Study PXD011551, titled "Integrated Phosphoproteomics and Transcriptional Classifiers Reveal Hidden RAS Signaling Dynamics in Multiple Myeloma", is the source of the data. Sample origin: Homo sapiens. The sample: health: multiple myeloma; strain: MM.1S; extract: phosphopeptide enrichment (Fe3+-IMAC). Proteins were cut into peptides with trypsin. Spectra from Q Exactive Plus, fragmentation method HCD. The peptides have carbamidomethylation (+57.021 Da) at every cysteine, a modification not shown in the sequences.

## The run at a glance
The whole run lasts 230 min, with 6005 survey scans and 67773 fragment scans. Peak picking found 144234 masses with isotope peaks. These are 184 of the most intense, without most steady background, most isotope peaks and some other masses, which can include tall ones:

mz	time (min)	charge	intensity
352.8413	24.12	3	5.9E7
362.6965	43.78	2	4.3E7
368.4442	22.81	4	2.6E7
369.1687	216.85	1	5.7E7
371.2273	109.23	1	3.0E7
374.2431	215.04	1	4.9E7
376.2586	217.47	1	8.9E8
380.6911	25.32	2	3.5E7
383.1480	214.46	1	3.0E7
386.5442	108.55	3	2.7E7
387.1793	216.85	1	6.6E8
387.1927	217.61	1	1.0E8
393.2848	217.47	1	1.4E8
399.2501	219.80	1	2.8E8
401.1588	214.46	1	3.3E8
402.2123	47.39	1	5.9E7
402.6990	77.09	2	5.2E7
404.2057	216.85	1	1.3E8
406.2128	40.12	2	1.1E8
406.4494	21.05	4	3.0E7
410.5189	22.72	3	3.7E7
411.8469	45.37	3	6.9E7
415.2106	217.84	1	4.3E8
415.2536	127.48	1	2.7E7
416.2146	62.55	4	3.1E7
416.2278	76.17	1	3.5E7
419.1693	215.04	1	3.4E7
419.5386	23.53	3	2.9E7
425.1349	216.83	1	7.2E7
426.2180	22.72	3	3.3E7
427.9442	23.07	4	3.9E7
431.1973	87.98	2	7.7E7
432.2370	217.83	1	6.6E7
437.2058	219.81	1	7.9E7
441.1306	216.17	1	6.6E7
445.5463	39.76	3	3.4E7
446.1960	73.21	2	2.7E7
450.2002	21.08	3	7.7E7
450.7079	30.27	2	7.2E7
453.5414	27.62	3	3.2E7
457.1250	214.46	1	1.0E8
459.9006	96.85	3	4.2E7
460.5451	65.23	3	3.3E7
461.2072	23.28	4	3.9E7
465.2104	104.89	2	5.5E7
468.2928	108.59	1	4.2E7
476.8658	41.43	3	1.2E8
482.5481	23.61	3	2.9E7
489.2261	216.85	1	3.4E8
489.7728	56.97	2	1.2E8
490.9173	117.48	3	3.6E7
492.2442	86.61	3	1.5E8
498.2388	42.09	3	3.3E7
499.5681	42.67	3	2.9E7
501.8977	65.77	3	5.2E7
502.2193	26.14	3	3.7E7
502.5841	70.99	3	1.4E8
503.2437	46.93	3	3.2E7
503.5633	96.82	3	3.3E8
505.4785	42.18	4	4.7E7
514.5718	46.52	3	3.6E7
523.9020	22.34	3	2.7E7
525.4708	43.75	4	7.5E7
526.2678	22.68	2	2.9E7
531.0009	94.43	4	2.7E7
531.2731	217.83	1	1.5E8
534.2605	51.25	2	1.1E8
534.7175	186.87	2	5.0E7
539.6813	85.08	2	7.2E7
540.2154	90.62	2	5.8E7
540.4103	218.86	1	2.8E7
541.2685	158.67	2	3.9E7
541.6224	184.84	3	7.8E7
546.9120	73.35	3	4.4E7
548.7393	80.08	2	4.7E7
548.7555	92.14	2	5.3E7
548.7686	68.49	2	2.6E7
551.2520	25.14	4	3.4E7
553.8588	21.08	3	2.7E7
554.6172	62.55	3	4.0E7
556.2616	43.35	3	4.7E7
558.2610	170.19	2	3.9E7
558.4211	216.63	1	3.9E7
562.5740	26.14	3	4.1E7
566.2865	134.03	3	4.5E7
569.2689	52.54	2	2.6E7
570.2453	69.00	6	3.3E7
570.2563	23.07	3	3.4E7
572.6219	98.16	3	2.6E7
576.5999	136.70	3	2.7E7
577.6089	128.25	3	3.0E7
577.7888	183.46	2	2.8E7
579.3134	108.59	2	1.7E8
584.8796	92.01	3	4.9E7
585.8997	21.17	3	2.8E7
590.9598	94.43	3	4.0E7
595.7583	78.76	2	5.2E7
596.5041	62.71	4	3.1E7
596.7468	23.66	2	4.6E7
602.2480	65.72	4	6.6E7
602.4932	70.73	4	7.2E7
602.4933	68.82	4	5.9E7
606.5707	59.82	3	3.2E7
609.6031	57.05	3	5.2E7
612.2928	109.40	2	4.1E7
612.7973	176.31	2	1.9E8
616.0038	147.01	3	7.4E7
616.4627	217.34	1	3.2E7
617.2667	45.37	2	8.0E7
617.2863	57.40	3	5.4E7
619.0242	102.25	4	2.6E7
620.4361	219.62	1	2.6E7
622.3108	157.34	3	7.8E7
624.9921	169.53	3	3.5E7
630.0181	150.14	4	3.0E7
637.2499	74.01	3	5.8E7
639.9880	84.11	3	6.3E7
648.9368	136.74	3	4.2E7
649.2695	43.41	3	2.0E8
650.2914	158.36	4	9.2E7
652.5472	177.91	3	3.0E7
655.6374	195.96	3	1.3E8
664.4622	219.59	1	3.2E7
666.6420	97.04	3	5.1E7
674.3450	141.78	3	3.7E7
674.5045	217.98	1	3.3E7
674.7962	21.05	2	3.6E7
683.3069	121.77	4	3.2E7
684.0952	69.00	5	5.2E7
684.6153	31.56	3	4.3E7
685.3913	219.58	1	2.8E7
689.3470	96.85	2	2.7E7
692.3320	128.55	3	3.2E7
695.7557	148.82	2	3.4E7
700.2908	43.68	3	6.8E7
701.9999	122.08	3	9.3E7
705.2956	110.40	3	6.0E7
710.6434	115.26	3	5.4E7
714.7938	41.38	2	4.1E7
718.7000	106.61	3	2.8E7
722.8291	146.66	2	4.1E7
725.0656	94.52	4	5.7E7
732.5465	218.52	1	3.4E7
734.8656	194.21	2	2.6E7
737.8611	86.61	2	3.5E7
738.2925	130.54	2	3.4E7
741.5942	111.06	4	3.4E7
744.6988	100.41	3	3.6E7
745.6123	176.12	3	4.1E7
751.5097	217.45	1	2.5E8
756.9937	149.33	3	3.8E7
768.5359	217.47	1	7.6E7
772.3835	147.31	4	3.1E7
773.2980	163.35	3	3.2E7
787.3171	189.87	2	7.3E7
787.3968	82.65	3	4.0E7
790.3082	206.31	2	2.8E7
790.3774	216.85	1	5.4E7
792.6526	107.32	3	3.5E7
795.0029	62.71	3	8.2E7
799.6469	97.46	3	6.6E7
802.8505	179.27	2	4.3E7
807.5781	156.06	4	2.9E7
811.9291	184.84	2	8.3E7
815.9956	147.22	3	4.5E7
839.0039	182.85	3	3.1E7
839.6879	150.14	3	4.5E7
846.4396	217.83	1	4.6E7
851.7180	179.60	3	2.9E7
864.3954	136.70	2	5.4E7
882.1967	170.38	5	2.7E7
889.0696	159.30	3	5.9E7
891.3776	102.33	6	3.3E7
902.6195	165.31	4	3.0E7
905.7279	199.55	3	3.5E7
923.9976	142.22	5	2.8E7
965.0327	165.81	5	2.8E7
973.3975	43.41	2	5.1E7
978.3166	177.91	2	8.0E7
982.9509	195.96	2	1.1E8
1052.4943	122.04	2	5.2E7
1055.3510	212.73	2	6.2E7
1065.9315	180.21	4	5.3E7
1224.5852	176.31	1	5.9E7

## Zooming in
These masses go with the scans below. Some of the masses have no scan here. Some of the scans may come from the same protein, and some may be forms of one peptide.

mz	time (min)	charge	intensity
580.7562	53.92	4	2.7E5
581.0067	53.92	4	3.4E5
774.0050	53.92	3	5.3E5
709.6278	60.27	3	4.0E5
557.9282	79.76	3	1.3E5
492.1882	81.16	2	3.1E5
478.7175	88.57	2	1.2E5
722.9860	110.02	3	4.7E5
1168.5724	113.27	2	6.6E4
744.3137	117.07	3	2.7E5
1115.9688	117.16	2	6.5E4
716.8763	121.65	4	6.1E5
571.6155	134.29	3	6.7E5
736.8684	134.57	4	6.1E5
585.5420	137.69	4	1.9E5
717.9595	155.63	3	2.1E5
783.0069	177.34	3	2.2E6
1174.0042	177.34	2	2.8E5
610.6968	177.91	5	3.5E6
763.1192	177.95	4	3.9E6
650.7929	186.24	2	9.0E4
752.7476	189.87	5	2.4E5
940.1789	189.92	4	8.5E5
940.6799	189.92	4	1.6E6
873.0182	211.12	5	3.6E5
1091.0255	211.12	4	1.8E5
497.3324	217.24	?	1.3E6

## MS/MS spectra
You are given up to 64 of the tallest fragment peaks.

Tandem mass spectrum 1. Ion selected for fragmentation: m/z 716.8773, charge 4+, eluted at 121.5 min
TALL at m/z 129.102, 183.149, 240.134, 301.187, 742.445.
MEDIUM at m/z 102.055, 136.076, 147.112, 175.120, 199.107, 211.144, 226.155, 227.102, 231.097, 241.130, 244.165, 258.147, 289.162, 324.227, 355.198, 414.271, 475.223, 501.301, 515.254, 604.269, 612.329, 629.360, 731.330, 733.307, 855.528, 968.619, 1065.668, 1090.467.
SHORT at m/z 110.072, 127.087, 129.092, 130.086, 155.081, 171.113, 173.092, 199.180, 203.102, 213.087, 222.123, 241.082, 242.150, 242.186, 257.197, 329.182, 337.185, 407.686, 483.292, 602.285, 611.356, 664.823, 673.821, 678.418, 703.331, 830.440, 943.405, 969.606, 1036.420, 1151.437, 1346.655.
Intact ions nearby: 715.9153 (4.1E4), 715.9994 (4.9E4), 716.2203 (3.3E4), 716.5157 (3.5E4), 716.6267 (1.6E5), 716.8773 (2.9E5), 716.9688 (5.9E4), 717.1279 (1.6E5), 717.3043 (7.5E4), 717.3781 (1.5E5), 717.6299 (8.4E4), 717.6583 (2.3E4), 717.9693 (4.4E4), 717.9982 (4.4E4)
Shortlist: {"TRTS[+79.9663]SSETEEKKPEKPLILQSLGPK as its M+1 isotope": "unlikely", "TRTSS[+79.9663]SETEEKKPEKPLILQSLGPK as its M+1 isotope": "unlikely", "TRTSSS[+79.9663]ETEEKKPEKPLILQSLGPK as its M+1 isotope": "unlikely", "TRT[+79.9663]SSSETEEKKPEKPLILQSLGPK as its M+1 isotope": "unlikely"}
These differ only in where the modification sits.
From: CD2-associated protein (CD2AP, Q9Y5K6)
Assigned peaks under the best match: 147.11 y1 | 244.17 y2 | 301.19 y3 | 414.27 y4 | 501.30 y5 | 629.36 y6 | 742.45 y7 | 855.53 y8 | 968.62 y9 | 1065.67 y10 | 129.10 y1-H2O | 130.09 y1-NH3 | 226.16 y2-H2O | 483.29 y5-H2O | 242.15 y5-H2O^2+ | 611.36 y6-H2O | 612.33 y6-NH3 | 241.13 b2-NH3 | 515.25 b5-H3PO4 | 602.29 b6-H3PO4 | 731.33 b7-H3PO4 | 1090.47 b10-H3PO4 | 1346.66 b12-H3PO4 | 240.13 int(SLG-H2O) | 258.15 int(SLG) | 324.23 int(PLI) | 329.18 int(LQS) | 337.19 int(KPE-H2O) | 355.20 int(KPE) | 678.42 int(PEKPLI) | 102.06 Imm-E

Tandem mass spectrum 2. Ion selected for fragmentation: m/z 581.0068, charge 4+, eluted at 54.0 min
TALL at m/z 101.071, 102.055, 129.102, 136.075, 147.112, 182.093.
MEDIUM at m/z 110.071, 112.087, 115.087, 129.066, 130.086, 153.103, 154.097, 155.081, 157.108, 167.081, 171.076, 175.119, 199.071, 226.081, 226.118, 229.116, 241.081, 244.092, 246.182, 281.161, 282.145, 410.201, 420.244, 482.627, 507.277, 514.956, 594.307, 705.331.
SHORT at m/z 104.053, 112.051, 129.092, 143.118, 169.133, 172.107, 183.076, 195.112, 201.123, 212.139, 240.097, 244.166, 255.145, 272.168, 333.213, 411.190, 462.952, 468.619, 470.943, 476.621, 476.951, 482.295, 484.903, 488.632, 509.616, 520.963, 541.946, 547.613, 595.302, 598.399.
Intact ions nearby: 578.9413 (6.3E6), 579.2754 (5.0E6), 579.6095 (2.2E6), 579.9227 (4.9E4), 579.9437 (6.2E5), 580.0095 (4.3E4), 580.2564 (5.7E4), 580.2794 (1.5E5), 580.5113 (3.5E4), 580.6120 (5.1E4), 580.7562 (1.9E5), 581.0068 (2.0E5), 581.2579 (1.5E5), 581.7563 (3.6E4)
Shortlist: {"QAVEMKNDKS[+79.9663]EEEQSSSSVK as its M+1 isotope": "probable"}
From: Heterogeneous nuclear ribonucleoproteins C1/C2 (HNRNPC, P07910)
Assigned peaks: 147.11 y1 | 246.18 y2 | 333.21 y3 | 420.24 y4 | 507.28 y5 | 594.31 y6 | 129.10 y1-H2O | 130.09 y1-NH3 | 705.33 y7-NH3 | 182.09 b2-H2O | 183.08 b2-NH3 | 281.16 b3-H2O | 282.15 b3-NH3 | 410.20 b4-H2O | 411.19 b4-NH3 | 101.07 a1 | 172.11 a2 | 102.06 Imm-E | 104.05 Imm-M

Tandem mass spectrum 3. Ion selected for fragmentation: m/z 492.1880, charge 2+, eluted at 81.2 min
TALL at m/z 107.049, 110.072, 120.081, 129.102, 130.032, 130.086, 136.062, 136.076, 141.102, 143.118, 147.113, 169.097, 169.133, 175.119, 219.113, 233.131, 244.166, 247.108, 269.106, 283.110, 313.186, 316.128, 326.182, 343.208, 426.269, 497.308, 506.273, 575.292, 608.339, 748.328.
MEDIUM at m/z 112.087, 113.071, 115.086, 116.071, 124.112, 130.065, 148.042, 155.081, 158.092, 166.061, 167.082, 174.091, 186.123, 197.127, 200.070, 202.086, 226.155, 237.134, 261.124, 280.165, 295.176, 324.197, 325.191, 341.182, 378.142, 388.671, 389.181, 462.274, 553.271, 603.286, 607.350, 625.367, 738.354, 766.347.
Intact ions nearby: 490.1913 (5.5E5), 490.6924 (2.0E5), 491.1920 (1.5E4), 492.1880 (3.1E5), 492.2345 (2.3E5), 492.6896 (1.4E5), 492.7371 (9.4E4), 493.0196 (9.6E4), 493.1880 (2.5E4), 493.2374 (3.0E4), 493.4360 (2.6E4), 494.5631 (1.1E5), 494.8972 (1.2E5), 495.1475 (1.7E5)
Shortlist: {"M[+15.9949]YS[+79.9663]YPAR": "probable"}
From: Heterogeneous nuclear ribonucleoproteins C1/C2 (HNRNPC, P07910)
Assigned peaks: 175.12 y1 | 343.21 y3 | 506.27 y4 | 158.09 y1-NH3 | 326.18 y3-NH3 | 575.29 y5-H3PO4 | 738.35 y6-H3PO4 | 247.11 b2-CH4SO | 283.11 a2 | 112.09 Imm-R-NH3 | 136.08 Imm-Y

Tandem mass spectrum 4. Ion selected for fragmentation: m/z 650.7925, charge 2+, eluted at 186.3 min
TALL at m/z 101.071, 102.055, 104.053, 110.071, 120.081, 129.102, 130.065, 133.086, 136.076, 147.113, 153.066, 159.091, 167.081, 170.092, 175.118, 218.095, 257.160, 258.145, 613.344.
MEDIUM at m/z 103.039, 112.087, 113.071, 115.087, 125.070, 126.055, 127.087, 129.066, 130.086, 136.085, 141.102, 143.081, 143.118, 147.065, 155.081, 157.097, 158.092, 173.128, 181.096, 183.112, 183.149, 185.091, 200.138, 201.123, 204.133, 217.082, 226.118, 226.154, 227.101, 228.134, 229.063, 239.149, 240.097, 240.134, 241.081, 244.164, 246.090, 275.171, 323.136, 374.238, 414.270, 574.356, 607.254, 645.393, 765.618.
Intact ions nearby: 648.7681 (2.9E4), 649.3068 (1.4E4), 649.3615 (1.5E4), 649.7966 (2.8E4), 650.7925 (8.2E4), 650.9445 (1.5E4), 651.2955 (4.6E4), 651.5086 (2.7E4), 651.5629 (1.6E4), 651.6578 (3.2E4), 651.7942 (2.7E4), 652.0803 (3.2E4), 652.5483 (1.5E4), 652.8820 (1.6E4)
Shortlist: {"NMGS[+79.9663]WASLVQK": "confident"}
From: Bromodomain-containing protein 4 (BRD4, O60885)
Assigned peaks: 147.11 y1 | 275.17 y2 | 374.24 y3 | 574.36 y5 | 645.39 y6 | 246.09 b2 | 129.10 y1-H2O | 130.09 y1-NH3 | 257.16 y2-H2O | 258.15 y2-NH3 | 229.06 b2-NH3 | 218.10 a2 | 101.07 Imm-Q | 104.05 Imm-M | 159.09 Imm-W

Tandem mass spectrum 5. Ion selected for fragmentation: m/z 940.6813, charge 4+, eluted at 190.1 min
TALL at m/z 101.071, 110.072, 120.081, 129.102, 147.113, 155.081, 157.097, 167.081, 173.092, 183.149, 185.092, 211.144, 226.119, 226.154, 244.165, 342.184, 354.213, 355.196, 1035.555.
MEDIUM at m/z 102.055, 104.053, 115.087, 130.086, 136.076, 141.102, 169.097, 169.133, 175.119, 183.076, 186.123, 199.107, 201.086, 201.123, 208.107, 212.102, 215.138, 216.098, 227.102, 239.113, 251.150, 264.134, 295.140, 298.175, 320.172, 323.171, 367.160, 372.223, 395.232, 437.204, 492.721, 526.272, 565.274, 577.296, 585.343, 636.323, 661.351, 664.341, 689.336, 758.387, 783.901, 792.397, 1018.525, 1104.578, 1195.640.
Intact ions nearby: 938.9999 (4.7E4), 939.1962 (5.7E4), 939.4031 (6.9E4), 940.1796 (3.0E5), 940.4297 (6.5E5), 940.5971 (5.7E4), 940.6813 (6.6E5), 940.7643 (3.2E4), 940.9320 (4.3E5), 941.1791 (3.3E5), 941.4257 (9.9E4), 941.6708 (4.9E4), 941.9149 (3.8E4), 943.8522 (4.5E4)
Shortlist: {"EAPSPLMIHS[+79.9663]PQMSQFQSLTHQS[+79.9663]PPQQNVQPK as its M+2 isotope": "unlikely", "EAPS[+79.9663]PLMIHSPQMSQFQSLTHQS[+79.9663]PPQQNVQPK as its M+2 isotope": "unlikely", "EAPSPLMIHSPQMSQFQS[+79.9663]LTHQS[+79.9663]PPQQNVQPK as its M+2 isotope": "unlikely", "EAPS[+79.9663]PLMIHS[+79.9663]PQMSQFQSLTHQSPPQQNVQPK as its M+2 isotope": "unlikely"}
These differ only in where the modification sits.
From: Bromodomain-containing protein 4 (BRD4, O60885), if the peptide is right
Assigned peaks under the best match: 147.11 y1 | 244.17 y2 | 372.22 y3 | 1035.56 y9 | 201.09 b2 | 129.10 y1-H2O | 130.09 y1-NH3 | 226.15 y2-H2O | 354.21 y3-H2O | 355.20 y3-NH3 | 1018.53 y9-NH3 | 1104.58 y10-H3PO4 | 183.08 b2-H2O | 367.16 b4-H2O | 577.30 b6-H2O | 102.06 a1 | 173.09 a2 | 298.18 int(SPL) | 323.17 int(PPQ) | 342.18 int(PLM) | 526.27 int(PSPLM) | 565.27 int(PPQQN) | 664.34 int(PPQQNV) | 101.07 Imm-Q | 104.05 Imm-M | 110.07 Imm-H | 120.08 Imm-F

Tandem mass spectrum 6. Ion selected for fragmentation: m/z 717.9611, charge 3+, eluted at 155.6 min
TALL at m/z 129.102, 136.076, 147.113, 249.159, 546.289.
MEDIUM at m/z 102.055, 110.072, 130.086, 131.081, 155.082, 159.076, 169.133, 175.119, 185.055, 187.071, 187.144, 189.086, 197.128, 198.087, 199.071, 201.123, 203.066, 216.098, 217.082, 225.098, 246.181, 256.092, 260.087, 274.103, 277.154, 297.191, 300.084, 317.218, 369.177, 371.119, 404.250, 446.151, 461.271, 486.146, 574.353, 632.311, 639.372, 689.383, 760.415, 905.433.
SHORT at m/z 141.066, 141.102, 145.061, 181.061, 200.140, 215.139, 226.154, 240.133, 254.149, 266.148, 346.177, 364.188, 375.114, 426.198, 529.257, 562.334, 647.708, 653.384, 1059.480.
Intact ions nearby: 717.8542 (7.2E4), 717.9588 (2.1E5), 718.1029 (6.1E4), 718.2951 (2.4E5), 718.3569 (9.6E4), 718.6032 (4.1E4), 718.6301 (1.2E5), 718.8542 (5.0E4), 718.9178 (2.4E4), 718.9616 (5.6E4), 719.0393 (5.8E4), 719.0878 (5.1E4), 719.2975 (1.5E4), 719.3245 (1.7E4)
Shortlist: {"YLSADSGDADDS[+79.9663]DADLGSAVK": "likely", "YLSADS[+79.9663]GDADDSDADLGSAVK": "unlikely"}
These differ only in where the modification sits.
From: Transcription termination factor 1 (TTF1, Q15361)
Assigned peaks under the best match: 147.11 y1 | 246.18 y2 | 317.22 y3 | 404.25 y4 | 461.27 y5 | 574.35 y6 | 689.38 y7 | 760.42 y8 | 277.15 b2 | 364.19 b3 | 129.10 y1-H2O | 130.09 y1-NH3 | 346.18 b3-H2O | 249.16 a2 | 131.08 int(SA-CO) | 141.07 int(SA-H2O) | 145.06 int(SG) | 159.08 int(SA) | 185.06 int(DS-H2O) | 187.07 int(AD) | 198.09 int(GSA-H2O) | 201.12 int(LS) | 203.07 int(DS) | 216.10 int(GSA) | 256.09 int(SAD-H2O) | 260.09 int(DSG) | 274.10 int(SAD) | 375.11 int(DSGD) | 136.08 Imm-Y

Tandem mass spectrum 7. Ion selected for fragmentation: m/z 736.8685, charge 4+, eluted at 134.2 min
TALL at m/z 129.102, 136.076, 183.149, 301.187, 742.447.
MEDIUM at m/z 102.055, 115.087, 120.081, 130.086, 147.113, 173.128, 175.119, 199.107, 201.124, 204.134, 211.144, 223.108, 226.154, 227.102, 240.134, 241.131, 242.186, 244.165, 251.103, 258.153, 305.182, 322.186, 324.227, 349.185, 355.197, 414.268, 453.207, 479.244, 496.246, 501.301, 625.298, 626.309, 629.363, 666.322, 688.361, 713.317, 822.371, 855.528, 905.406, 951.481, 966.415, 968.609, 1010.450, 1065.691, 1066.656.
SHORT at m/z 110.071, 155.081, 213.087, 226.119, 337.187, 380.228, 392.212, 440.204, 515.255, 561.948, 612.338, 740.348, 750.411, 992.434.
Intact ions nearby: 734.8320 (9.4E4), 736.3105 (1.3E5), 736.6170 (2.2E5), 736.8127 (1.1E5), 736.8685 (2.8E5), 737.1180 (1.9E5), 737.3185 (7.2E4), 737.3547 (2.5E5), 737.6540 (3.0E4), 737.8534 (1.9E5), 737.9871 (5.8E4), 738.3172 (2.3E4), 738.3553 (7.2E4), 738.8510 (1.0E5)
Shortlist: {"TRTSS[+79.9663]S[+79.9663]ETEEKKPEKPLILQSLGPK as its M+1 isotope": "unlikely", "TRTS[+79.9663]SS[+79.9663]ETEEKKPEKPLILQSLGPK as its M+1 isotope": "unlikely", "TRTSS[+79.9663]SET[+79.9663]EEKKPEKPLILQSLGPK as its M+1 isotope": "unlikely", "TRTS[+79.9663]SSET[+79.9663]EEKKPEKPLILQSLGPK as its M+1 isotope": "unlikely"}
These differ only in where the modification sits.
From: CD2-associated protein (CD2AP, Q9Y5K6), if the peptide is right
Assigned peaks under the best match: 147.11 y1 | 244.17 y2 | 301.19 y3 | 414.27 y4 | 501.30 y5 | 629.36 y6 | 742.45 y7 | 855.53 y8 | 968.61 y9 | 258.15 b2 | 129.10 y1-H2O | 130.09 y1-NH3 | 226.15 y2-H2O | 612.34 y6-NH3 | 241.13 b2-NH3 | 515.26 b5-H3PO4 | 324.23 int(PLI) | 337.19 int(KPE-H2O) | 355.20 int(KPE) | 102.06 Imm-E

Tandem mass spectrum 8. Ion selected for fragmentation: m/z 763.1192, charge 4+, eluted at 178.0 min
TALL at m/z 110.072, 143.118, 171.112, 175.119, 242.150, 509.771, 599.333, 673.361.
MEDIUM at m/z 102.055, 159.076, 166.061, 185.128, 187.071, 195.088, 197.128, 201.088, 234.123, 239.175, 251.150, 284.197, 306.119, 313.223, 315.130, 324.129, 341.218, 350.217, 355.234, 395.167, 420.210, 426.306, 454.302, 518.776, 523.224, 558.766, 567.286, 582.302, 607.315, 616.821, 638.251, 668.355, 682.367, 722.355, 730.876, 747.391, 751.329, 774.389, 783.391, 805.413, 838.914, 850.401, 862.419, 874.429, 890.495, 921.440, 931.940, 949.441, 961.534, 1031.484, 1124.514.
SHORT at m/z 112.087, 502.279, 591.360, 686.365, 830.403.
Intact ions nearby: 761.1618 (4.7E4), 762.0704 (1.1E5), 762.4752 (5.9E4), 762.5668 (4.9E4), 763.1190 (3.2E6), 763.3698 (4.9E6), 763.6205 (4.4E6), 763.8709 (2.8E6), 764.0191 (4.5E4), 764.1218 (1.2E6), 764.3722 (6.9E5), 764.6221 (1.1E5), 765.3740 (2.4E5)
Shortlist: {"LGIAVIHGEAQDAESDLVDGRHS[+79.9663]PPMVR": "confident"}
From: Phosphoribosyl pyrophosphate synthase-associated protein 2 (PRPSAP2, O60256)
Assigned peaks: 175.12 y1 | 502.28 y4 | 599.33 y5 | 722.36 y12^2+ | 171.11 b2 | 284.20 b3 | 355.23 b4 | 454.30 b5 | 582.30 y5-NH3 | 668.36 y6-H3PO4 | 805.41 y7-H3PO4 | 509.77 y9-H3PO4^2+ | 567.29 y10-H3PO4^2+ | 616.82 y11-H3PO4^2+ | 673.36 y12-H3PO4^2+ | 730.88 y13-H3PO4^2+ | 774.39 y14-H3PO4^2+ | 838.91 y15-H3PO4^2+ | 874.43 y16-H3PO4^2+ | 931.94 y17-H3PO4^2+ | 1031.48 y19-H3PO4^2+ | 1124.51 y21-H3PO4^2+ | 143.12 a2 | 426.31 a5 | 159.08 int(GE-CO) | 185.13 int(IA) | 187.07 int(GE) | 195.09 int(HG) | 201.09 int(EA) | 242.15 int(GIA) | 251.15 int(IH) | 306.12 int(HGE-H2O) | 315.13 int(AQD) | 324.13 int(HGE) | 341.22 int(GIAV) | 350.22 int(VIH) | 395.17 int(HGEA) | 102.06 Imm-E | 110.07 Imm-H | 112.09 Imm-R-NH3

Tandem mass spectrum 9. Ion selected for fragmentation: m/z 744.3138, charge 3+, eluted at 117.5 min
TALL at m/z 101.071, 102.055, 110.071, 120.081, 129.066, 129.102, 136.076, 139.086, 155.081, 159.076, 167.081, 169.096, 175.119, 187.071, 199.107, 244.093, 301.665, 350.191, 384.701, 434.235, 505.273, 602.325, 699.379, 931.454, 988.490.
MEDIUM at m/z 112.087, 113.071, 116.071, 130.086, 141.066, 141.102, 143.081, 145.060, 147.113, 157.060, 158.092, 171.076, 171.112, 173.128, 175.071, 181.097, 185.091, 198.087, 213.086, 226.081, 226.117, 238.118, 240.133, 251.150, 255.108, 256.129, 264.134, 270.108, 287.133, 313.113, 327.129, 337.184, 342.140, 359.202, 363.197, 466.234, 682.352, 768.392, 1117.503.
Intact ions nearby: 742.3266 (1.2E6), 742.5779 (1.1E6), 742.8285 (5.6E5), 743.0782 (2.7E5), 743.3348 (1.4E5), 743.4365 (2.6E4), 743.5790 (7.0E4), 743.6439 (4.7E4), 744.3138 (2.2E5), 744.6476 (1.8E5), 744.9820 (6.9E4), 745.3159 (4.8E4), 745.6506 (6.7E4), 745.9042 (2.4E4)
Shortlist: {"GADAGSSGGTGPTEGYS[+79.9663]PPAASTR": "probable"}
From: Protein VCF1 (VCF1, Q969W3)
Assigned peaks: 175.12 y1 | 363.20 y3 | 434.24 y4 | 505.27 y5 | 602.33 y6 | 301.67 y6^2+ | 699.38 y7 | 350.19 y7^2+ | 129.07 b2 | 244.09 b3 | 158.09 y1-NH3 | 682.35 y7-NH3 | 768.39 y8-H3PO4 | 384.70 y8-H3PO4^2+ | 931.45 y9-H3PO4 | 466.23 y9-H3PO4^2+ | 988.49 y10-H3PO4 | 226.08 b3-H2O | 101.07 a2 | 141.07 int(GT-H2O) | 141.10 int(PA-CO) | 143.08 int(AA) | 145.06 int(GS) | 155.08 int(GP) | 157.06 int(SS-H2O) | 159.08 int(GT) | 169.10 int(PA) | 171.11 int(PT-CO) | 175.07 int(SS) | 181.10 int(PT-H2O) | 187.07 int(AD) | 199.11 int(PT) | 238.12 int(TGP-H2O) | 240.13 int(PAA) | 256.13 int(TGP) | 337.18 int(PPAA) | 102.06 Imm-E | 112.09 Imm-R-NH3 | 136.08 Imm-Y

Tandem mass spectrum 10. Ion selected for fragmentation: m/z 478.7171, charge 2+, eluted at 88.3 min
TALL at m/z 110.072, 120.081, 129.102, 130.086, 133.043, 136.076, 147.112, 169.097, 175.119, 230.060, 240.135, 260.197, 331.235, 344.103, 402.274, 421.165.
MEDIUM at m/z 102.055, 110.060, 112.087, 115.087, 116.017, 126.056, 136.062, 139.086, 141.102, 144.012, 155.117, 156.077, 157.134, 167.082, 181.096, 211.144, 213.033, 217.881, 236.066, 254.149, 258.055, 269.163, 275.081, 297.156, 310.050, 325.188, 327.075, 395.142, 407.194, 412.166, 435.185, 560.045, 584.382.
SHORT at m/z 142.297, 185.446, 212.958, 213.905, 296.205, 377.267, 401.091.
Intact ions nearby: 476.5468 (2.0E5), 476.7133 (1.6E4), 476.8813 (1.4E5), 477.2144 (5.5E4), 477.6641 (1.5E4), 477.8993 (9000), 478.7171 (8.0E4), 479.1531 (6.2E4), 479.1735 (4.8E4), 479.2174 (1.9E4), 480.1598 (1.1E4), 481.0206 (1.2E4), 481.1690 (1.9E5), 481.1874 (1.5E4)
Shortlist: {"CNS[+79.9663]IAALK": "confident"}
From: Phosphatidylinositol 4-phosphate 5-kinase type-1 beta (PIP5K1B, O14986)
Assigned peaks: 147.11 y1 | 260.20 y2 | 331.24 y3 | 402.27 y4 | 275.08 b2 | 129.10 y1-H2O | 130.09 y1-NH3 | 584.38 y6-H3PO4 | 258.06 b2-NH3 | 344.10 b3-H3PO4 | 133.04 a1

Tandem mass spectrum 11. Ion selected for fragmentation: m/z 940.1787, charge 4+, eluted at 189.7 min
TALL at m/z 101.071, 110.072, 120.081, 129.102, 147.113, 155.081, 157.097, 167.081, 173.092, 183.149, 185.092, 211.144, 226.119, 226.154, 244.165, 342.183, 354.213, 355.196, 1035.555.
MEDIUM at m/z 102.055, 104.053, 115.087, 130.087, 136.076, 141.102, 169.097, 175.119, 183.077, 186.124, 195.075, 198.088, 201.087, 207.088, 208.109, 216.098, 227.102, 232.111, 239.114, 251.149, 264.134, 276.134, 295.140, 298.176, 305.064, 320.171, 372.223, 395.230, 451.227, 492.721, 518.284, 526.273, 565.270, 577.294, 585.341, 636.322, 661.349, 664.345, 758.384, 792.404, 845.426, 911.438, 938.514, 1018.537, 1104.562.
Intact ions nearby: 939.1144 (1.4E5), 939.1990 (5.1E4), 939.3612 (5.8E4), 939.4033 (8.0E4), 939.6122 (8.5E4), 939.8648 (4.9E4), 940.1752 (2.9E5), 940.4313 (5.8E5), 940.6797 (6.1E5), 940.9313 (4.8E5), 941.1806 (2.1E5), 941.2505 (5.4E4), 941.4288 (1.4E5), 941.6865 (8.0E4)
Shortlist: {"EAPSPLMIHS[+79.9663]PQMSQFQSLTHQS[+79.9663]PPQQNVQPK": "unlikely", "EAPS[+79.9663]PLMIHSPQMSQFQSLTHQS[+79.9663]PPQQNVQPK": "unlikely", "EAPS[+79.9663]PLMIHS[+79.9663]PQMSQFQSLTHQSPPQQNVQPK": "unlikely", "EAPSPLMIHSPQMS[+79.9663]QFQSLTHQS[+79.9663]PPQQNVQPK": "unlikely"}
These differ only in where the modification sits.
From: Bromodomain-containing protein 4 (BRD4, O60885), if the peptide is right
Assigned peaks under the best match: 147.11 y1 | 244.17 y2 | 372.22 y3 | 585.34 y5 | 938.51 y8 | 1035.56 y9 | 518.28 y9^2+ | 201.09 b2 | 129.10 y1-H2O | 130.09 y1-NH3 | 226.15 y2-H2O | 354.21 y3-H2O | 355.20 y3-NH3 | 1018.54 y9-NH3 | 1104.56 y10-H3PO4 | 183.08 b2-H2O | 577.29 b6-H2O | 102.06 a1 | 173.09 a2 | 141.10 int(AP-CO) | 157.10 int(PS-CO) | 167.08 int(PS-H2O) | 169.10 int(AP) | 183.15 int(PL-CO) | 185.09 int(PS) | 198.09 int(SQ-H2O) | 211.14 int(PL) | 216.10 int(SQ) | 226.12 int(PQ) | 239.11 int(TH) | 251.15 int(IH) | 276.13 int(QF) | 298.18 int(SPL) | 305.06 int(HS[+79.9663]) | 342.18 int(PLM) | 395.23 int(PSPL) | 451.23 int(PPQQ) | 526.27 int(PSPLM) | 565.27 int(PPQQN) | 664.35 int(PPQQNV) | 101.07 Imm-Q | 104.05 Imm-M | 110.07 Imm-H | 120.08 Imm-F

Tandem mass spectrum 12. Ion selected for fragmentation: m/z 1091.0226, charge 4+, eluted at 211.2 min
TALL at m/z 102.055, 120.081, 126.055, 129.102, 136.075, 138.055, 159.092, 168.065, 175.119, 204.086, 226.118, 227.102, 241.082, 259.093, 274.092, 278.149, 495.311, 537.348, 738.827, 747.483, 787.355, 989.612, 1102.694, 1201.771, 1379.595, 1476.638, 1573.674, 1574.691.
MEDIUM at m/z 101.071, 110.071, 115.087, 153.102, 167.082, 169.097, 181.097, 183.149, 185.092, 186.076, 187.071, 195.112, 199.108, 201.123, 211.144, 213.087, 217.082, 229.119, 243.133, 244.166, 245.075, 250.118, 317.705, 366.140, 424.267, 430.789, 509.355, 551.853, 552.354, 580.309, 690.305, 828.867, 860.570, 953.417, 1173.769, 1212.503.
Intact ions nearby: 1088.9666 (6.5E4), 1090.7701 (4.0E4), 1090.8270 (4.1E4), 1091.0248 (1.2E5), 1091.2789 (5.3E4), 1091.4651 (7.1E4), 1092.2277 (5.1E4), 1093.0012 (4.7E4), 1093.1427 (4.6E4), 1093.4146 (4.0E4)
Shortlist: {"RPAVLPLLELVGESGNNTSTDGSLPST[+79.9663]PPPAEEEEDELYR as its M+2 isotope": "unlikely", "RPAVLPLLELVGES[+79.9663]GNNTSTDGSLPSTPPPAEEEEDELYR as its M+2 isotope": "unlikely", "RPAVLPLLELVGESGNNTS[+79.9663]TDGSLPSTPPPAEEEEDELYR as its M+2 isotope": "unlikely", "RPAVLPLLELVGESGNNTSTDGS[+79.9663]LPSTPPPAEEEEDELYR as its M+2 isotope": "unlikely"}
These differ only in where the modification sits.
From: Induced myeloid leukemia cell differentiation protein Mcl-1 (MCL1, Q07820), if the peptide is right
Assigned peaks under the best match: 175.12 y1 | 580.31 y4 | 953.42 y7 | 1379.60 y11 | 690.31 y11^2+ | 1476.64 y12 | 738.83 y12^2+ | 787.36 y13^2+ | 424.27 b4 | 537.35 b5 | 317.71 b6^2+ | 747.48 b7 | 860.57 b8 | 430.79 b8^2+ | 989.61 b9 | 495.31 b9^2+ | 1102.69 b10 | 551.85 b10^2+ | 1201.77 b11 | 828.87 y14-H3PO4^2+ | 509.36 a5 | 1173.77 a11 | 167.08 int(PS-H2O) | 169.10 int(PA) | 183.15 int(LP-CO) | 185.09 int(PS) | 187.07 int(GE) | 195.11 int(PP) | 201.12 int(SL) | 211.14 int(LP) | 217.08 int(ES) | 241.08 int(EE-H2O) | 243.13 int(LE) | 245.08 int(ED) | 259.09 int(EE) | 102.06 Imm-E | 136.08 Imm-Y | 552.35 b10^2+ M+1

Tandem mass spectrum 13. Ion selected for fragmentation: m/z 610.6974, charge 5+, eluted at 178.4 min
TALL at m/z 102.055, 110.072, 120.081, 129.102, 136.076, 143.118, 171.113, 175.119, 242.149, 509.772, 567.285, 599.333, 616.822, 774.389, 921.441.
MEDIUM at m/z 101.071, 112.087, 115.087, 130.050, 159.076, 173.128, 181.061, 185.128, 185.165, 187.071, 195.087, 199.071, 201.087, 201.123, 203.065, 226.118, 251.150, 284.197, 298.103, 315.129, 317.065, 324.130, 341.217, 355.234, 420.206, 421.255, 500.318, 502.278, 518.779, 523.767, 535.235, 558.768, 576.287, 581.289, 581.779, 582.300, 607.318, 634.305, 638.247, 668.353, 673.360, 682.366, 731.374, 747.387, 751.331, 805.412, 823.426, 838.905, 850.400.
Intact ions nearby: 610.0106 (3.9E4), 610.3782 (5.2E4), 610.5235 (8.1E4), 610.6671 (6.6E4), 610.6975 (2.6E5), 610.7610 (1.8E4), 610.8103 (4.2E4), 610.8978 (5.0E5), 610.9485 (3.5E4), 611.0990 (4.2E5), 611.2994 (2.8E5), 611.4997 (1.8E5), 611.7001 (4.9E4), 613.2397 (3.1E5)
Same neutral mass as scan 8, in a different charge state and at about the same time. Recurring here: that scan's b2, b3, b4, y1, y4 and y5.
Shortlist: {"LGIAVIHGEAQDAESDLVDGRHS[+79.9663]PPMVR": "confident"}
From: Phosphoribosyl pyrophosphate synthase-associated protein 2 (PRPSAP2, O60256)
Assigned peaks: 175.12 y1 | 502.28 y4 | 599.33 y5 | 171.11 b2 | 284.20 b3 | 355.23 b4 | 582.30 y5-NH3 | 668.35 y6-H3PO4 | 805.41 y7-H3PO4 | 509.77 y9-H3PO4^2+ | 567.29 y10-H3PO4^2+ | 616.82 y11-H3PO4^2+ | 673.36 y12-H3PO4^2+ | 774.39 y14-H3PO4^2+ | 838.91 y15-H3PO4^2+ | 143.12 a2 | 159.08 int(GE-CO) | 185.13 int(IA) | 187.07 int(GE) | 195.09 int(HG) | 201.09 int(EA) | 203.07 int(SD) | 242.15 int(GIA) | 251.15 int(IH) | 315.13 int(AQD) | 324.13 int(HGE) | 341.22 int(GIAV) | 421.26 int(AVIH) | 101.07 Imm-Q | 102.06 Imm-E | 110.07 Imm-H | 112.09 Imm-R-NH3

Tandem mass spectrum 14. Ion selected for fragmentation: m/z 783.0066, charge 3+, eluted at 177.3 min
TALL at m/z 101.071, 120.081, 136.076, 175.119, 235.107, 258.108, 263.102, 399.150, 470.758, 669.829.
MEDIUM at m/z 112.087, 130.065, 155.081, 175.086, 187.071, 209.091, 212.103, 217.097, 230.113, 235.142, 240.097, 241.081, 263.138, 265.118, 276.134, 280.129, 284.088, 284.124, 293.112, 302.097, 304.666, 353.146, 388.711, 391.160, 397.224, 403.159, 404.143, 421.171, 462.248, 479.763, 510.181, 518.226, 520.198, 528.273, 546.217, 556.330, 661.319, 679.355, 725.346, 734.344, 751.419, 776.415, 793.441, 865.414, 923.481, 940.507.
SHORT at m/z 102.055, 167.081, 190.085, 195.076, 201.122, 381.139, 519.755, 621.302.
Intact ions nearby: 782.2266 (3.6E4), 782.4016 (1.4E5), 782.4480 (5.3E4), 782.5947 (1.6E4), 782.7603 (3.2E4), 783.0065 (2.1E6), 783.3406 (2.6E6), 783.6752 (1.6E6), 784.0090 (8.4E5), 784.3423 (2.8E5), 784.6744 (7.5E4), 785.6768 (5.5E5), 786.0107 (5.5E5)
Shortlist: {"DFQEYVEPGEDFPAS[+79.9663]PQRR": "confident"}
From: Cytoplasmic dynein 1 light intermediate chain 1 (DYNC1LI1, Q9Y6G9)
Assigned peaks: 175.12 y1 | 556.33 y4 | 263.10 b2 | 391.16 b3 | 520.20 b4 | 793.44 y7-H3PO4 | 397.22 y7-H3PO4^2+ | 940.51 y8-H3PO4 | 470.76 y8-H3PO4^2+ | 528.27 y9-H3PO4^2+ | 621.30 y11-H3PO4^2+ | 669.83 y12-H3PO4^2+ | 734.34 y13-H3PO4^2+ | 865.41 y15-H3PO4^2+ | 235.11 a2 | 155.08 int(PG) | 187.07 int(GE) | 230.11 int(QE-CO) | 235.14 int(YV-CO) | 240.10 int(QE-H2O) | 258.11 int(QE) | 263.14 int(YV) | 265.12 int(EY-CO) | 276.13 int(FQ) | 284.09 int(GED-H2O) | 284.12 int(EPG) | 293.11 int(EY) | 302.10 int(GED) | 399.15 int(PGED) | 403.16 int(QEY-H2O) | 421.17 int(QEY) | 546.22 int(PGEDF) | 101.07 Imm-Q | 102.06 Imm-E | 112.09 Imm-R-NH3 | 120.08 Imm-F | 136.08 Imm-Y

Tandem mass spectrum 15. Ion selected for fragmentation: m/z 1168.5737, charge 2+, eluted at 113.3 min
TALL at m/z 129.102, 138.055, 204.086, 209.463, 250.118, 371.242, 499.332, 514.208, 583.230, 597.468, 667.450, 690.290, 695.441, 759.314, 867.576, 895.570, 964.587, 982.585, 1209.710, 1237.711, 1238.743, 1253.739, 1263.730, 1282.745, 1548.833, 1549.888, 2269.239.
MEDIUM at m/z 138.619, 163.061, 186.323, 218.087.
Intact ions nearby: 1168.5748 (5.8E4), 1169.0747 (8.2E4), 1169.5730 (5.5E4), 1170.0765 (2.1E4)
Shortlist: {"ITRKPVTVSPTT[+79.9663]PTSPTEGEAS": "possible", "ITRKPVTVSPTTPTS[+79.9663]PTEGEAS": "unlikely", "ITRKPVTVSPT[+79.9663]TPTSPTEGEAS": "unlikely"}
These differ only in where the modification sits.
From: Cytoplasmic dynein 1 light intermediate chain 1 (DYNC1LI1, Q9Y6G9)
Assigned peaks under the best match: 690.29 y7 | 371.24 b3 | 499.33 b4 | 695.44 b6 | 895.57 b8 | 982.59 b9 | 759.31 y8-H2O | 964.59 b9-H2O | 1263.73 b12-H3PO4 | 867.58 a8 | 514.21 int(PTEGE)

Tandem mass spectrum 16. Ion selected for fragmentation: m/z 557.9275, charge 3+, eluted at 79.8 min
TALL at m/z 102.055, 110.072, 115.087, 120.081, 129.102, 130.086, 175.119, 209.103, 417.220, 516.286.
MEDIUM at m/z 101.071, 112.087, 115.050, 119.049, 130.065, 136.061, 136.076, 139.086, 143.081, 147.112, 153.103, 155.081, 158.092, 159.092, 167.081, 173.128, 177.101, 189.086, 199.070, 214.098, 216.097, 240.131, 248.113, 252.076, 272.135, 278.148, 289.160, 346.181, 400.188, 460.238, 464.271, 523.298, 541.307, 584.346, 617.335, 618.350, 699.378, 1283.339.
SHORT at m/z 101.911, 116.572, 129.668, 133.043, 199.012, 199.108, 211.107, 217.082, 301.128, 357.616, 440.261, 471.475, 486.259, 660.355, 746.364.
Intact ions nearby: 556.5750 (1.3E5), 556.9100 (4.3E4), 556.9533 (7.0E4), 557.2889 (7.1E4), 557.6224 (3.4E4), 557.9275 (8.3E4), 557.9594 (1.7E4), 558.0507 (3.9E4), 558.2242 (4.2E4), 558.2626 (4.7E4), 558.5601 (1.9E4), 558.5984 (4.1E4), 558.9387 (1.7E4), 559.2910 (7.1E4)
Shortlist: {"TRLS[+79.9663]TASEETVQNR": "possible", "TRLSTAS[+79.9663]EETVQNR": "unlikely", "T[+79.9663]RLSTASEETVQNR": "unlikely", "TRLST[+79.9663]ASEETVQNR": "unlikely"}
These differ only in where the modification sits.
From: WD repeat-containing protein 62 (WDR62, O43379)
Assigned peaks under the best match: 175.12 y1 | 289.16 y2 | 417.22 y3 | 516.29 y4 | 617.34 y5 | 746.36 y6 | 158.09 y1-NH3 | 272.14 y2-NH3 | 400.19 y3-NH3 | 440.26 b4-H3PO4 | 541.31 b5-H3PO4 | 699.38 b7-H3PO4 | 101.07 Imm-Q | 102.06 Imm-E | 112.09 Imm-R-NH3

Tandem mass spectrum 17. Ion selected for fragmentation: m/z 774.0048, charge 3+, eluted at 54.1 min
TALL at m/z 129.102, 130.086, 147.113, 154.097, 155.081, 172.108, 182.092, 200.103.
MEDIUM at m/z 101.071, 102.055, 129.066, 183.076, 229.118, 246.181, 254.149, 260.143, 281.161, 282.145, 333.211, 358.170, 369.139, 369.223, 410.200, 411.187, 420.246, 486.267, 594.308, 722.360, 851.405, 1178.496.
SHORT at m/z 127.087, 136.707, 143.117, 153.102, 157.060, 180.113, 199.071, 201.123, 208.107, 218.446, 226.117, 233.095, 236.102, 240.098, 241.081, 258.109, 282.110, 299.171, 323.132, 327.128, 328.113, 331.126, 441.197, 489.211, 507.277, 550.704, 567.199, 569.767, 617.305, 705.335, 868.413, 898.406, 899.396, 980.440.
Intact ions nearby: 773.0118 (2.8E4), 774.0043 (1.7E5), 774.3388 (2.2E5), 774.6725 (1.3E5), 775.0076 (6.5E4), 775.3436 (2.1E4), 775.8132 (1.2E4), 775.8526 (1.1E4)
Shortlist: {"QAVEMKNDKS[+79.9663]EEEQSSSSVK": "confident"}
From: Heterogeneous nuclear ribonucleoproteins C1/C2 (HNRNPC, P07910)
Assigned peaks: 147.11 y1 | 246.18 y2 | 333.21 y3 | 420.25 y4 | 507.28 y5 | 594.31 y6 | 722.36 y7 | 851.41 y8 | 980.44 y9 | 200.10 b2 | 299.17 b3 | 129.10 y1-H2O | 130.09 y1-NH3 | 705.34 y7-NH3 | 1178.50 y11-H3PO4 | 182.09 b2-H2O | 183.08 b2-NH3 | 281.16 b3-H2O | 282.15 b3-NH3 | 410.20 b4-H2O | 411.19 b4-NH3 | 898.41 b8-H2O | 899.40 b8-NH3 | 101.07 a1 | 172.11 a2 | 201.12 int(VE-CO) | 229.12 int(VE) | 240.10 int(EQ-H2O) | 258.11 int(EQ) | 260.14 int(MK) | 358.17 int(KND) | 486.27 int(KNDK) | 489.21 int(MKND) | 102.06 Imm-E

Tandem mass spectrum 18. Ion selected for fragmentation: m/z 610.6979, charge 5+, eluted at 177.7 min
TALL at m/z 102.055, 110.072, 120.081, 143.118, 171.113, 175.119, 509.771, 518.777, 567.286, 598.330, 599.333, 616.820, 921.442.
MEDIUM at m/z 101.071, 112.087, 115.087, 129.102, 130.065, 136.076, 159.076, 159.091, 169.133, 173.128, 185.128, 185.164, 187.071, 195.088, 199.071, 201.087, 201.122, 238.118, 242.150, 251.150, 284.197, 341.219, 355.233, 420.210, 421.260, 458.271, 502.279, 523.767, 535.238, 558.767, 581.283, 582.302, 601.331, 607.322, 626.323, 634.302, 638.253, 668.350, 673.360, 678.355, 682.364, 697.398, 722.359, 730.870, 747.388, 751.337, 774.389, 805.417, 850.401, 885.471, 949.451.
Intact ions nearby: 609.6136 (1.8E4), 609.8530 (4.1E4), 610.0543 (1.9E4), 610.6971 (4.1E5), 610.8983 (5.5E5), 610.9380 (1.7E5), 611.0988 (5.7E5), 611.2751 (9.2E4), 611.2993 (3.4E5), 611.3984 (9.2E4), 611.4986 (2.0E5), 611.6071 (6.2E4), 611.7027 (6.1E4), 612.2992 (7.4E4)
Same precursor as scan 13. Recurring here: scan 13's b2, b3, b4, y1, y4 and y5.
Shortlist: {"LGIAVIHGEAQDAESDLVDGRHS[+79.9663]PPMVR": "confident"}
From: Phosphoribosyl pyrophosphate synthase-associated protein 2 (PRPSAP2, O60256)
Assigned peaks: 175.12 y1 | 502.28 y4 | 599.33 y5 | 171.11 b2 | 284.20 b3 | 355.23 b4 | 582.30 y5-NH3 | 668.35 y6-H3PO4 | 805.42 y7-H3PO4 | 509.77 y9-H3PO4^2+ | 567.29 y10-H3PO4^2+ | 616.82 y11-H3PO4^2+ | 673.36 y12-H3PO4^2+ | 730.87 y13-H3PO4^2+ | 774.39 y14-H3PO4^2+ | 143.12 a2 | 159.08 int(GE-CO) | 185.13 int(IA) | 187.07 int(GE) | 195.09 int(HG) | 201.09 int(EA) | 242.15 int(GIA) | 251.15 int(IH) | 341.22 int(GIAV) | 101.07 Imm-Q | 102.06 Imm-E | 110.07 Imm-H | 112.09 Imm-R-NH3

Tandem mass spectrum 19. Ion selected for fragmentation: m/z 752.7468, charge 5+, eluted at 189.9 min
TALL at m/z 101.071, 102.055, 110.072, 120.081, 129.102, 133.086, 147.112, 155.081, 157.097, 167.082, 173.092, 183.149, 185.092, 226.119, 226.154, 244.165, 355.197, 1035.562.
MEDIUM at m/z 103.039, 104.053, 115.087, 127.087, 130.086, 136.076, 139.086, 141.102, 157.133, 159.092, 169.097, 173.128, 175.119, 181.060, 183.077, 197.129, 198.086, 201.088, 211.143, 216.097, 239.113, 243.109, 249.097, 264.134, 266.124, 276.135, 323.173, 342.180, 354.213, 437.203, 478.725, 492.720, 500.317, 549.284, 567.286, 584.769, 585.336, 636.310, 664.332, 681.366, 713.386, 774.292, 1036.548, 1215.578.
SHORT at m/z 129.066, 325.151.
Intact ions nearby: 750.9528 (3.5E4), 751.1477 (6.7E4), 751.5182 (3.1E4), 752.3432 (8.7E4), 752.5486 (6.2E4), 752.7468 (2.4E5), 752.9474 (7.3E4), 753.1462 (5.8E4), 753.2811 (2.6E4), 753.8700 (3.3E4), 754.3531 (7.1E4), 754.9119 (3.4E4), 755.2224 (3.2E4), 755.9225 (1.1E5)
Shortlist: {"EAPS[+79.9663]PLMIHS[+79.9663]PQMSQFQSLTHQSPPQQNVQPK as its M+2 isotope": "unlikely", "EAPS[+79.9663]PLMIHSPQMSQFQSLTHQS[+79.9663]PPQQNVQPK as its M+2 isotope": "unlikely", "EAPSPLMIHS[+79.9663]PQMSQFQSLTHQS[+79.9663]PPQQNVQPK as its M+2 isotope": "unlikely", "EAPS[+79.9663]PLMIHSPQMS[+79.9663]QFQSLTHQSPPQQNVQPK as its M+2 isotope": "unlikely"}
These differ only in where the modification sits.
From: Bromodomain-containing protein 4 (BRD4, O60885), if the peptide is right
Assigned peaks under the best match: 147.11 y1 | 244.17 y2 | 585.34 y5 | 713.39 y6 | 1035.56 y9 | 201.09 b2 | 129.10 y1-H2O | 130.09 y1-NH3 | 226.15 y2-H2O | 354.21 y3-H2O | 355.20 y3-NH3 | 183.08 b2-H2O | 102.06 a1 | 173.09 a2 | 323.17 int(PPQ) | 567.29 int(PQQNV) | 101.07 Imm-Q | 104.05 Imm-M | 110.07 Imm-H | 120.08 Imm-F

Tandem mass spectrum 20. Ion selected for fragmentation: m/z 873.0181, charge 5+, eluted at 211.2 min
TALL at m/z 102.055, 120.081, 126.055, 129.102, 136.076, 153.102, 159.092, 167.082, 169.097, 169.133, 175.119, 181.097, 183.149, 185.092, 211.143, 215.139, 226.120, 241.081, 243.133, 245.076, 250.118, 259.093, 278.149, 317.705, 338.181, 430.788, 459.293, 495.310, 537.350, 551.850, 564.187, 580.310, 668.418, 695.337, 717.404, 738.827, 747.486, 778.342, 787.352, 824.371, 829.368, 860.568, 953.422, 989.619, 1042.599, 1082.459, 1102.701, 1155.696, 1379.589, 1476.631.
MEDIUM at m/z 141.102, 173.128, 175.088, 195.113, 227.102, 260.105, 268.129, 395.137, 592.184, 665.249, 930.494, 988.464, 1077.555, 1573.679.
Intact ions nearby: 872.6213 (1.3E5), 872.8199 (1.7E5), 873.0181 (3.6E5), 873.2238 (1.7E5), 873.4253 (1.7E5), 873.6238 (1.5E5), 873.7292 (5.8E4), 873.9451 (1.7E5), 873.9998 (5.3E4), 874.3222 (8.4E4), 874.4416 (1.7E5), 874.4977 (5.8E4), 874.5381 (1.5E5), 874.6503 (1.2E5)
Shortlist: {"RPAVLPLLELVGES[+79.9663]GNNTSTDGSLPSTPPPAEEEEDELYR as its M+2 isotope": "unlikely", "RPAVLPLLELVGESGNNTS[+79.9663]TDGSLPSTPPPAEEEEDELYR as its M+2 isotope": "unlikely", "RPAVLPLLELVGESGNNTSTDGS[+79.9663]LPSTPPPAEEEEDELYR as its M+2 isotope": "unlikely", "RPAVLPLLELVGESGNNT[+79.9663]STDGSLPSTPPPAEEEEDELYR as its M+2 isotope": "unlikely"}
These differ only in where the modification sits.
From: Induced myeloid leukemia cell differentiation protein Mcl-1 (MCL1, Q07820), if the peptide is right
Assigned peaks under the best match: 175.12 y1 | 338.18 y2 | 580.31 y4 | 695.34 y5 | 824.37 y6 | 953.42 y7 | 1082.46 y8 | 1379.59 y11 | 1476.63 y12 | 738.83 y12^2+ | 1573.68 y13 | 787.35 y13^2+ | 537.35 b5 | 317.71 b6^2+ | 747.49 b7 | 860.57 b8 | 430.79 b8^2+ | 989.62 b9 | 495.31 b9^2+ | 1102.70 b10 | 551.85 b10^2+ | 778.34 y13-H2O^2+ | 829.37 y14-NH3^2+ | 141.10 int(PA-CO) | 167.08 int(PS-H2O) | 169.10 int(PA) | 183.15 int(LP-CO) | 185.09 int(PS) | 195.11 int(PP) | 211.14 int(LP) | 215.14 int(LE-CO) | 241.08 int(EE-H2O) | 243.13 int(LE) | 245.08 int(ED) | 259.09 int(EE) | 102.06 Imm-E | 136.08 Imm-Y

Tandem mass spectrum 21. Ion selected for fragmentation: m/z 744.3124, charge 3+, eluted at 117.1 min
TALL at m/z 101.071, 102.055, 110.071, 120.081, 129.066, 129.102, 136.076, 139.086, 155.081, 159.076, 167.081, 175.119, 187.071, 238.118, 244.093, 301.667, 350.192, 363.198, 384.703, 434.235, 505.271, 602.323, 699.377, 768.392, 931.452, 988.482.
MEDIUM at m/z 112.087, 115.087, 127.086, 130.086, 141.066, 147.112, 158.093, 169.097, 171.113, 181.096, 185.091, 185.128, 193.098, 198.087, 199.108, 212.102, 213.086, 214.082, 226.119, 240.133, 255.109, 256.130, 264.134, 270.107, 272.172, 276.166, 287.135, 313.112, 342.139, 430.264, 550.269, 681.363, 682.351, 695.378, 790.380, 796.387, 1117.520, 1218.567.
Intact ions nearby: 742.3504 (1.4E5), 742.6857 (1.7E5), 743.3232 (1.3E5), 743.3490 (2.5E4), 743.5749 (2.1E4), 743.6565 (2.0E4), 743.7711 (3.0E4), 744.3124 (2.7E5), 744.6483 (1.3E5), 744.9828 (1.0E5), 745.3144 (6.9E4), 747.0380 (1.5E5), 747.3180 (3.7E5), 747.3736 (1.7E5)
The same precursor as scan 9 and at about the same time. Shared peaks include scan 9's y1, y3, y4, y5, y6, y6^2+, y7 and y7^2+.
Shortlist: {"GADAGSSGGTGPTEGYS[+79.9663]PPAASTR": "confident"}
From: Protein VCF1 (VCF1, Q969W3)
Assigned peaks: 175.12 y1 | 276.17 y2 | 363.20 y3 | 434.24 y4 | 505.27 y5 | 602.32 y6 | 301.67 y6^2+ | 699.38 y7 | 350.19 y7^2+ | 129.07 b2 | 244.09 b3 | 158.09 y1-NH3 | 681.36 y7-H2O | 682.35 y7-NH3 | 768.39 y8-H3PO4 | 384.70 y8-H3PO4^2+ | 988.48 y10-H3PO4 | 1117.52 y11-H3PO4 | 1218.57 y12-H3PO4 | 101.07 a2 | 127.09 int(GP-CO) | 141.07 int(GT-H2O) | 155.08 int(GP) | 159.08 int(GT) | 169.10 int(PA) | 171.11 int(PT-CO) | 181.10 int(PT-H2O) | 187.07 int(AD) | 199.11 int(PT) | 238.12 int(TGP-H2O) | 240.13 int(PAA) | 256.13 int(TGP) | 102.06 Imm-E | 112.09 Imm-R-NH3 | 136.08 Imm-Y

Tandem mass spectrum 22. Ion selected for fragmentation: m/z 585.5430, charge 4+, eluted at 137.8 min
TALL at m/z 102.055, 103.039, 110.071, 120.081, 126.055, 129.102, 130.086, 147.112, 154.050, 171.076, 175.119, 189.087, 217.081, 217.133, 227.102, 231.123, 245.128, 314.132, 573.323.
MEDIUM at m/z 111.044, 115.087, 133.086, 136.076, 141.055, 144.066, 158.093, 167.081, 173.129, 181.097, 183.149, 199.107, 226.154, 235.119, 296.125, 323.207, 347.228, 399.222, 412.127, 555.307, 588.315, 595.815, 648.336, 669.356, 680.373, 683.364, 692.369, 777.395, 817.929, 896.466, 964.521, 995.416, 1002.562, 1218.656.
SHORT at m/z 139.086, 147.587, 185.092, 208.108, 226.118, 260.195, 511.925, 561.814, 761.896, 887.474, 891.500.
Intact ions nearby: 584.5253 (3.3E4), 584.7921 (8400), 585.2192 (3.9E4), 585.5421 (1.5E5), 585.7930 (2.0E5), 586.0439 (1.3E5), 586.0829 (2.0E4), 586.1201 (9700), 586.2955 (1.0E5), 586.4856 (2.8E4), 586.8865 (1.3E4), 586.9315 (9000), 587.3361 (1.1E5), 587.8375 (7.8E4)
Shortlist: {"SEPFS[+79.9663]PSLRPEPPKHPESIK": "possible", "SEPFSPS[+79.9663]LRPEPPKHPESIK": "possible"}
These differ only in where the modification sits.
From: Bromodomain-containing protein 4 (BRD4, O60885)
Assigned peaks under the best match: 147.11 y1 | 260.20 y2 | 347.23 y3 | 573.32 y5 | 217.08 b2 | 314.13 b3 | 129.10 y1-H2O | 130.09 y1-NH3 | 555.31 y5-H2O | 692.37 y6-H2O | 964.52 y17-H3PO4^2+ | 296.13 b3-H2O | 189.09 a2 | 167.08 int(PS-H2O) | 185.09 int(PS) | 199.11 int(EP-CO) | 217.13 int(PF-CO) | 226.15 int(PK) | 227.10 int(EP) | 235.12 int(HP) | 245.13 int(PF) | 323.21 int(PPK) | 412.13 int(PFS[+79.9663]) | 680.37 int(PSLRPE) | 102.06 Imm-E | 110.07 Imm-H | 120.08 Imm-F

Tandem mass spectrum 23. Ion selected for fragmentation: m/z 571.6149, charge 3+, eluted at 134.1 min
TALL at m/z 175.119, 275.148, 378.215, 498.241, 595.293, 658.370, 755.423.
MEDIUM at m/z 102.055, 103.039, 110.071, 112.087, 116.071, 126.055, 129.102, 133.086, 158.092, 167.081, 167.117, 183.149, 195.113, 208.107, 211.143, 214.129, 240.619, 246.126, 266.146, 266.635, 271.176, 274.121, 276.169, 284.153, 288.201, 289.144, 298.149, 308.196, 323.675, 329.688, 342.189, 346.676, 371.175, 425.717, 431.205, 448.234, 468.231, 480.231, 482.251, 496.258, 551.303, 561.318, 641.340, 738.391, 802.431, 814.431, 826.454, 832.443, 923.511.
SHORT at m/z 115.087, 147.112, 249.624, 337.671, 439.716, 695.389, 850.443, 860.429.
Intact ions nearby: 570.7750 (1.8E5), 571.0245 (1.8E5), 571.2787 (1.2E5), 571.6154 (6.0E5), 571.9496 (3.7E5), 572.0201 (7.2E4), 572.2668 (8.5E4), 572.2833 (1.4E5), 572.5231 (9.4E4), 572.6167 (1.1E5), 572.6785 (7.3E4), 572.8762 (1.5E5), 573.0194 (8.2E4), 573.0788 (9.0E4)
Shortlist: {"RGQSS[+79.9663]PPPAPPICLR": "likely", "RGQS[+79.9663]SPPPAPPICLR": "unlikely"}
These differ only in where the modification sits.
From: WD repeat-containing protein 62 (WDR62, O43379)
Assigned peaks under the best match: 175.12 y1 | 288.20 y2 | 448.23 y3 | 561.32 y4 | 658.37 y5 | 329.69 y5^2+ | 755.42 y6 | 378.22 y6^2+ | 826.45 y7 | 923.51 y8 | 214.13 b2 | 342.19 b3 | 158.09 y1-NH3 | 271.18 y2-NH3 | 431.21 y3-NH3 | 641.34 y5-NH3 | 738.39 y6-NH3 | 498.24 b5-H3PO4 | 249.62 b5-H3PO4^2+ | 595.29 b6-H3PO4 | 298.15 b6-H3PO4^2+ | 346.68 b7-H3PO4^2+ | 860.43 b9-H3PO4 | 167.12 int(PP-CO) | 183.15 int(PI-CO) | 195.11 int(PP) | 211.14 int(PI) | 246.13 int(IC-CO) | 274.12 int(IC) | 308.20 int(PPI) | 371.18 int(PIC) | 112.09 Imm-R-NH3

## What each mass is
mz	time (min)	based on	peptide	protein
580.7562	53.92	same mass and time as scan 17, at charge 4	QAVEMKNDKS[+79.9663]EEEQSSSSVK	HNRNPC
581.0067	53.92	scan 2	QAVEMKNDKS[+79.9663]EEEQSSSSVK as its M+1 isotope	HNRNPC
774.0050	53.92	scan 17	QAVEMKNDKS[+79.9663]EEEQSSSSVK	HNRNPC
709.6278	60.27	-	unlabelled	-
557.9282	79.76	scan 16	TRLS[+79.9663]TASEETVQNR (site uncertain)	WDR62
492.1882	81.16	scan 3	M[+15.9949]YS[+79.9663]YPAR	HNRNPC
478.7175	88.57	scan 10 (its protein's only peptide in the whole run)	CNS[+79.9663]IAALK	PIP5K1B (rests on one peptide)
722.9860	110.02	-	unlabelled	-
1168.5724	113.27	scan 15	ITRKPVTVSPTT[+79.9663]PTSPTEGEAS (site uncertain)	DYNC1LI1
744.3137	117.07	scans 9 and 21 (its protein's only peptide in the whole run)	GADAGSSGGTGPTEGYS[+79.9663]PPAASTR	VCF1 (rests on one peptide)
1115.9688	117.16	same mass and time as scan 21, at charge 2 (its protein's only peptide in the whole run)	GADAGSSGGTGPTEGYS[+79.9663]PPAASTR	VCF1 (rests on one peptide)
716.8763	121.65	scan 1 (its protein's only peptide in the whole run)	TRTS[+79.9663]SSETEEKKPEKPLILQSLGPK as its M+1 isotope (site uncertain)	CD2AP (rests on one peptide)
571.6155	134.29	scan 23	RGQSS[+79.9663]PPPAPPICLR (site uncertain)	WDR62
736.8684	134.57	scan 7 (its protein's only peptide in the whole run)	TRTSS[+79.9663]S[+79.9663]ETEEKKPEKPLILQSLGPK as its M+1 isotope (only a guess)	CD2AP, if the peptide is right (rests on one peptide)
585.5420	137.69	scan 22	SEPFS[+79.9663]PSLRPEPPKHPESIK (site uncertain)	BRD4
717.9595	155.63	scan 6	YLSADSGDADDS[+79.9663]DADLGSAVK (site uncertain)	TTF1
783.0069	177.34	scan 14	DFQEYVEPGEDFPAS[+79.9663]PQRR	DYNC1LI1
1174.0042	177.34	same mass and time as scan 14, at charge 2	DFQEYVEPGEDFPAS[+79.9663]PQRR	DYNC1LI1
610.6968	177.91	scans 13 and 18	LGIAVIHGEAQDAESDLVDGRHS[+79.9663]PPMVR	PRPSAP2
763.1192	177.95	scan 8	LGIAVIHGEAQDAESDLVDGRHS[+79.9663]PPMVR	PRPSAP2
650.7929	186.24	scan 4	NMGS[+79.9663]WASLVQK	BRD4
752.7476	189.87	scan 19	EAPS[+79.9663]PLMIHS[+79.9663]PQMSQFQSLTHQSPPQQNVQPK as its M+2 isotope (only a guess)	BRD4, if the peptide is right
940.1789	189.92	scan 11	EAPSPLMIHS[+79.9663]PQMSQFQSLTHQS[+79.9663]PPQQNVQPK (only a guess)	BRD4, if the peptide is right
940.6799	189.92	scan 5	EAPSPLMIHS[+79.9663]PQMSQFQSLTHQS[+79.9663]PPQQNVQPK as its M+2 isotope (only a guess)	BRD4, if the peptide is right
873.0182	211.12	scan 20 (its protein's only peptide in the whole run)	RPAVLPLLELVGES[+79.9663]GNNTSTDGSLPSTPPPAEEEEDELYR as its M+2 isotope (only a guess)	MCL1, if the peptide is right (rests on one peptide)
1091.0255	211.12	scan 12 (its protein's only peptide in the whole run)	RPAVLPLLELVGESGNNTSTDGSLPST[+79.9663]PPPAEEEEDELYR as its M+2 isotope (only a guess)	MCL1, if the peptide is right (rests on one peptide)
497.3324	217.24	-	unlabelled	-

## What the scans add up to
- Scans 2, 3 and 17: 2 peptides of Heterogeneous nuclear ribonucleoproteins C1/C2 (HNRNPC, P07910). These scans cover residues 136-142 and 224-243 of its 306 residues.
- Scans 4 and 22: 2 peptides of Bromodomain-containing protein 4 (BRD4, O60885). These scans cover residues 1122-1141 and 1198-1208 of its 1362 residues. Scans 5, 11 and 19 may belong here too.
- Scans 14 and 15: 2 peptides of Cytoplasmic dynein 1 light intermediate chain 1 (DYNC1LI1, Q9Y6G9). These scans cover residues 193-211 and 502-523 of its 523 residues.
- Scans 16 and 23: 2 peptides of WD repeat-containing protein 62 (WDR62, O43379). These scans cover residues 29-43 and 46-59 of its 1518 residues.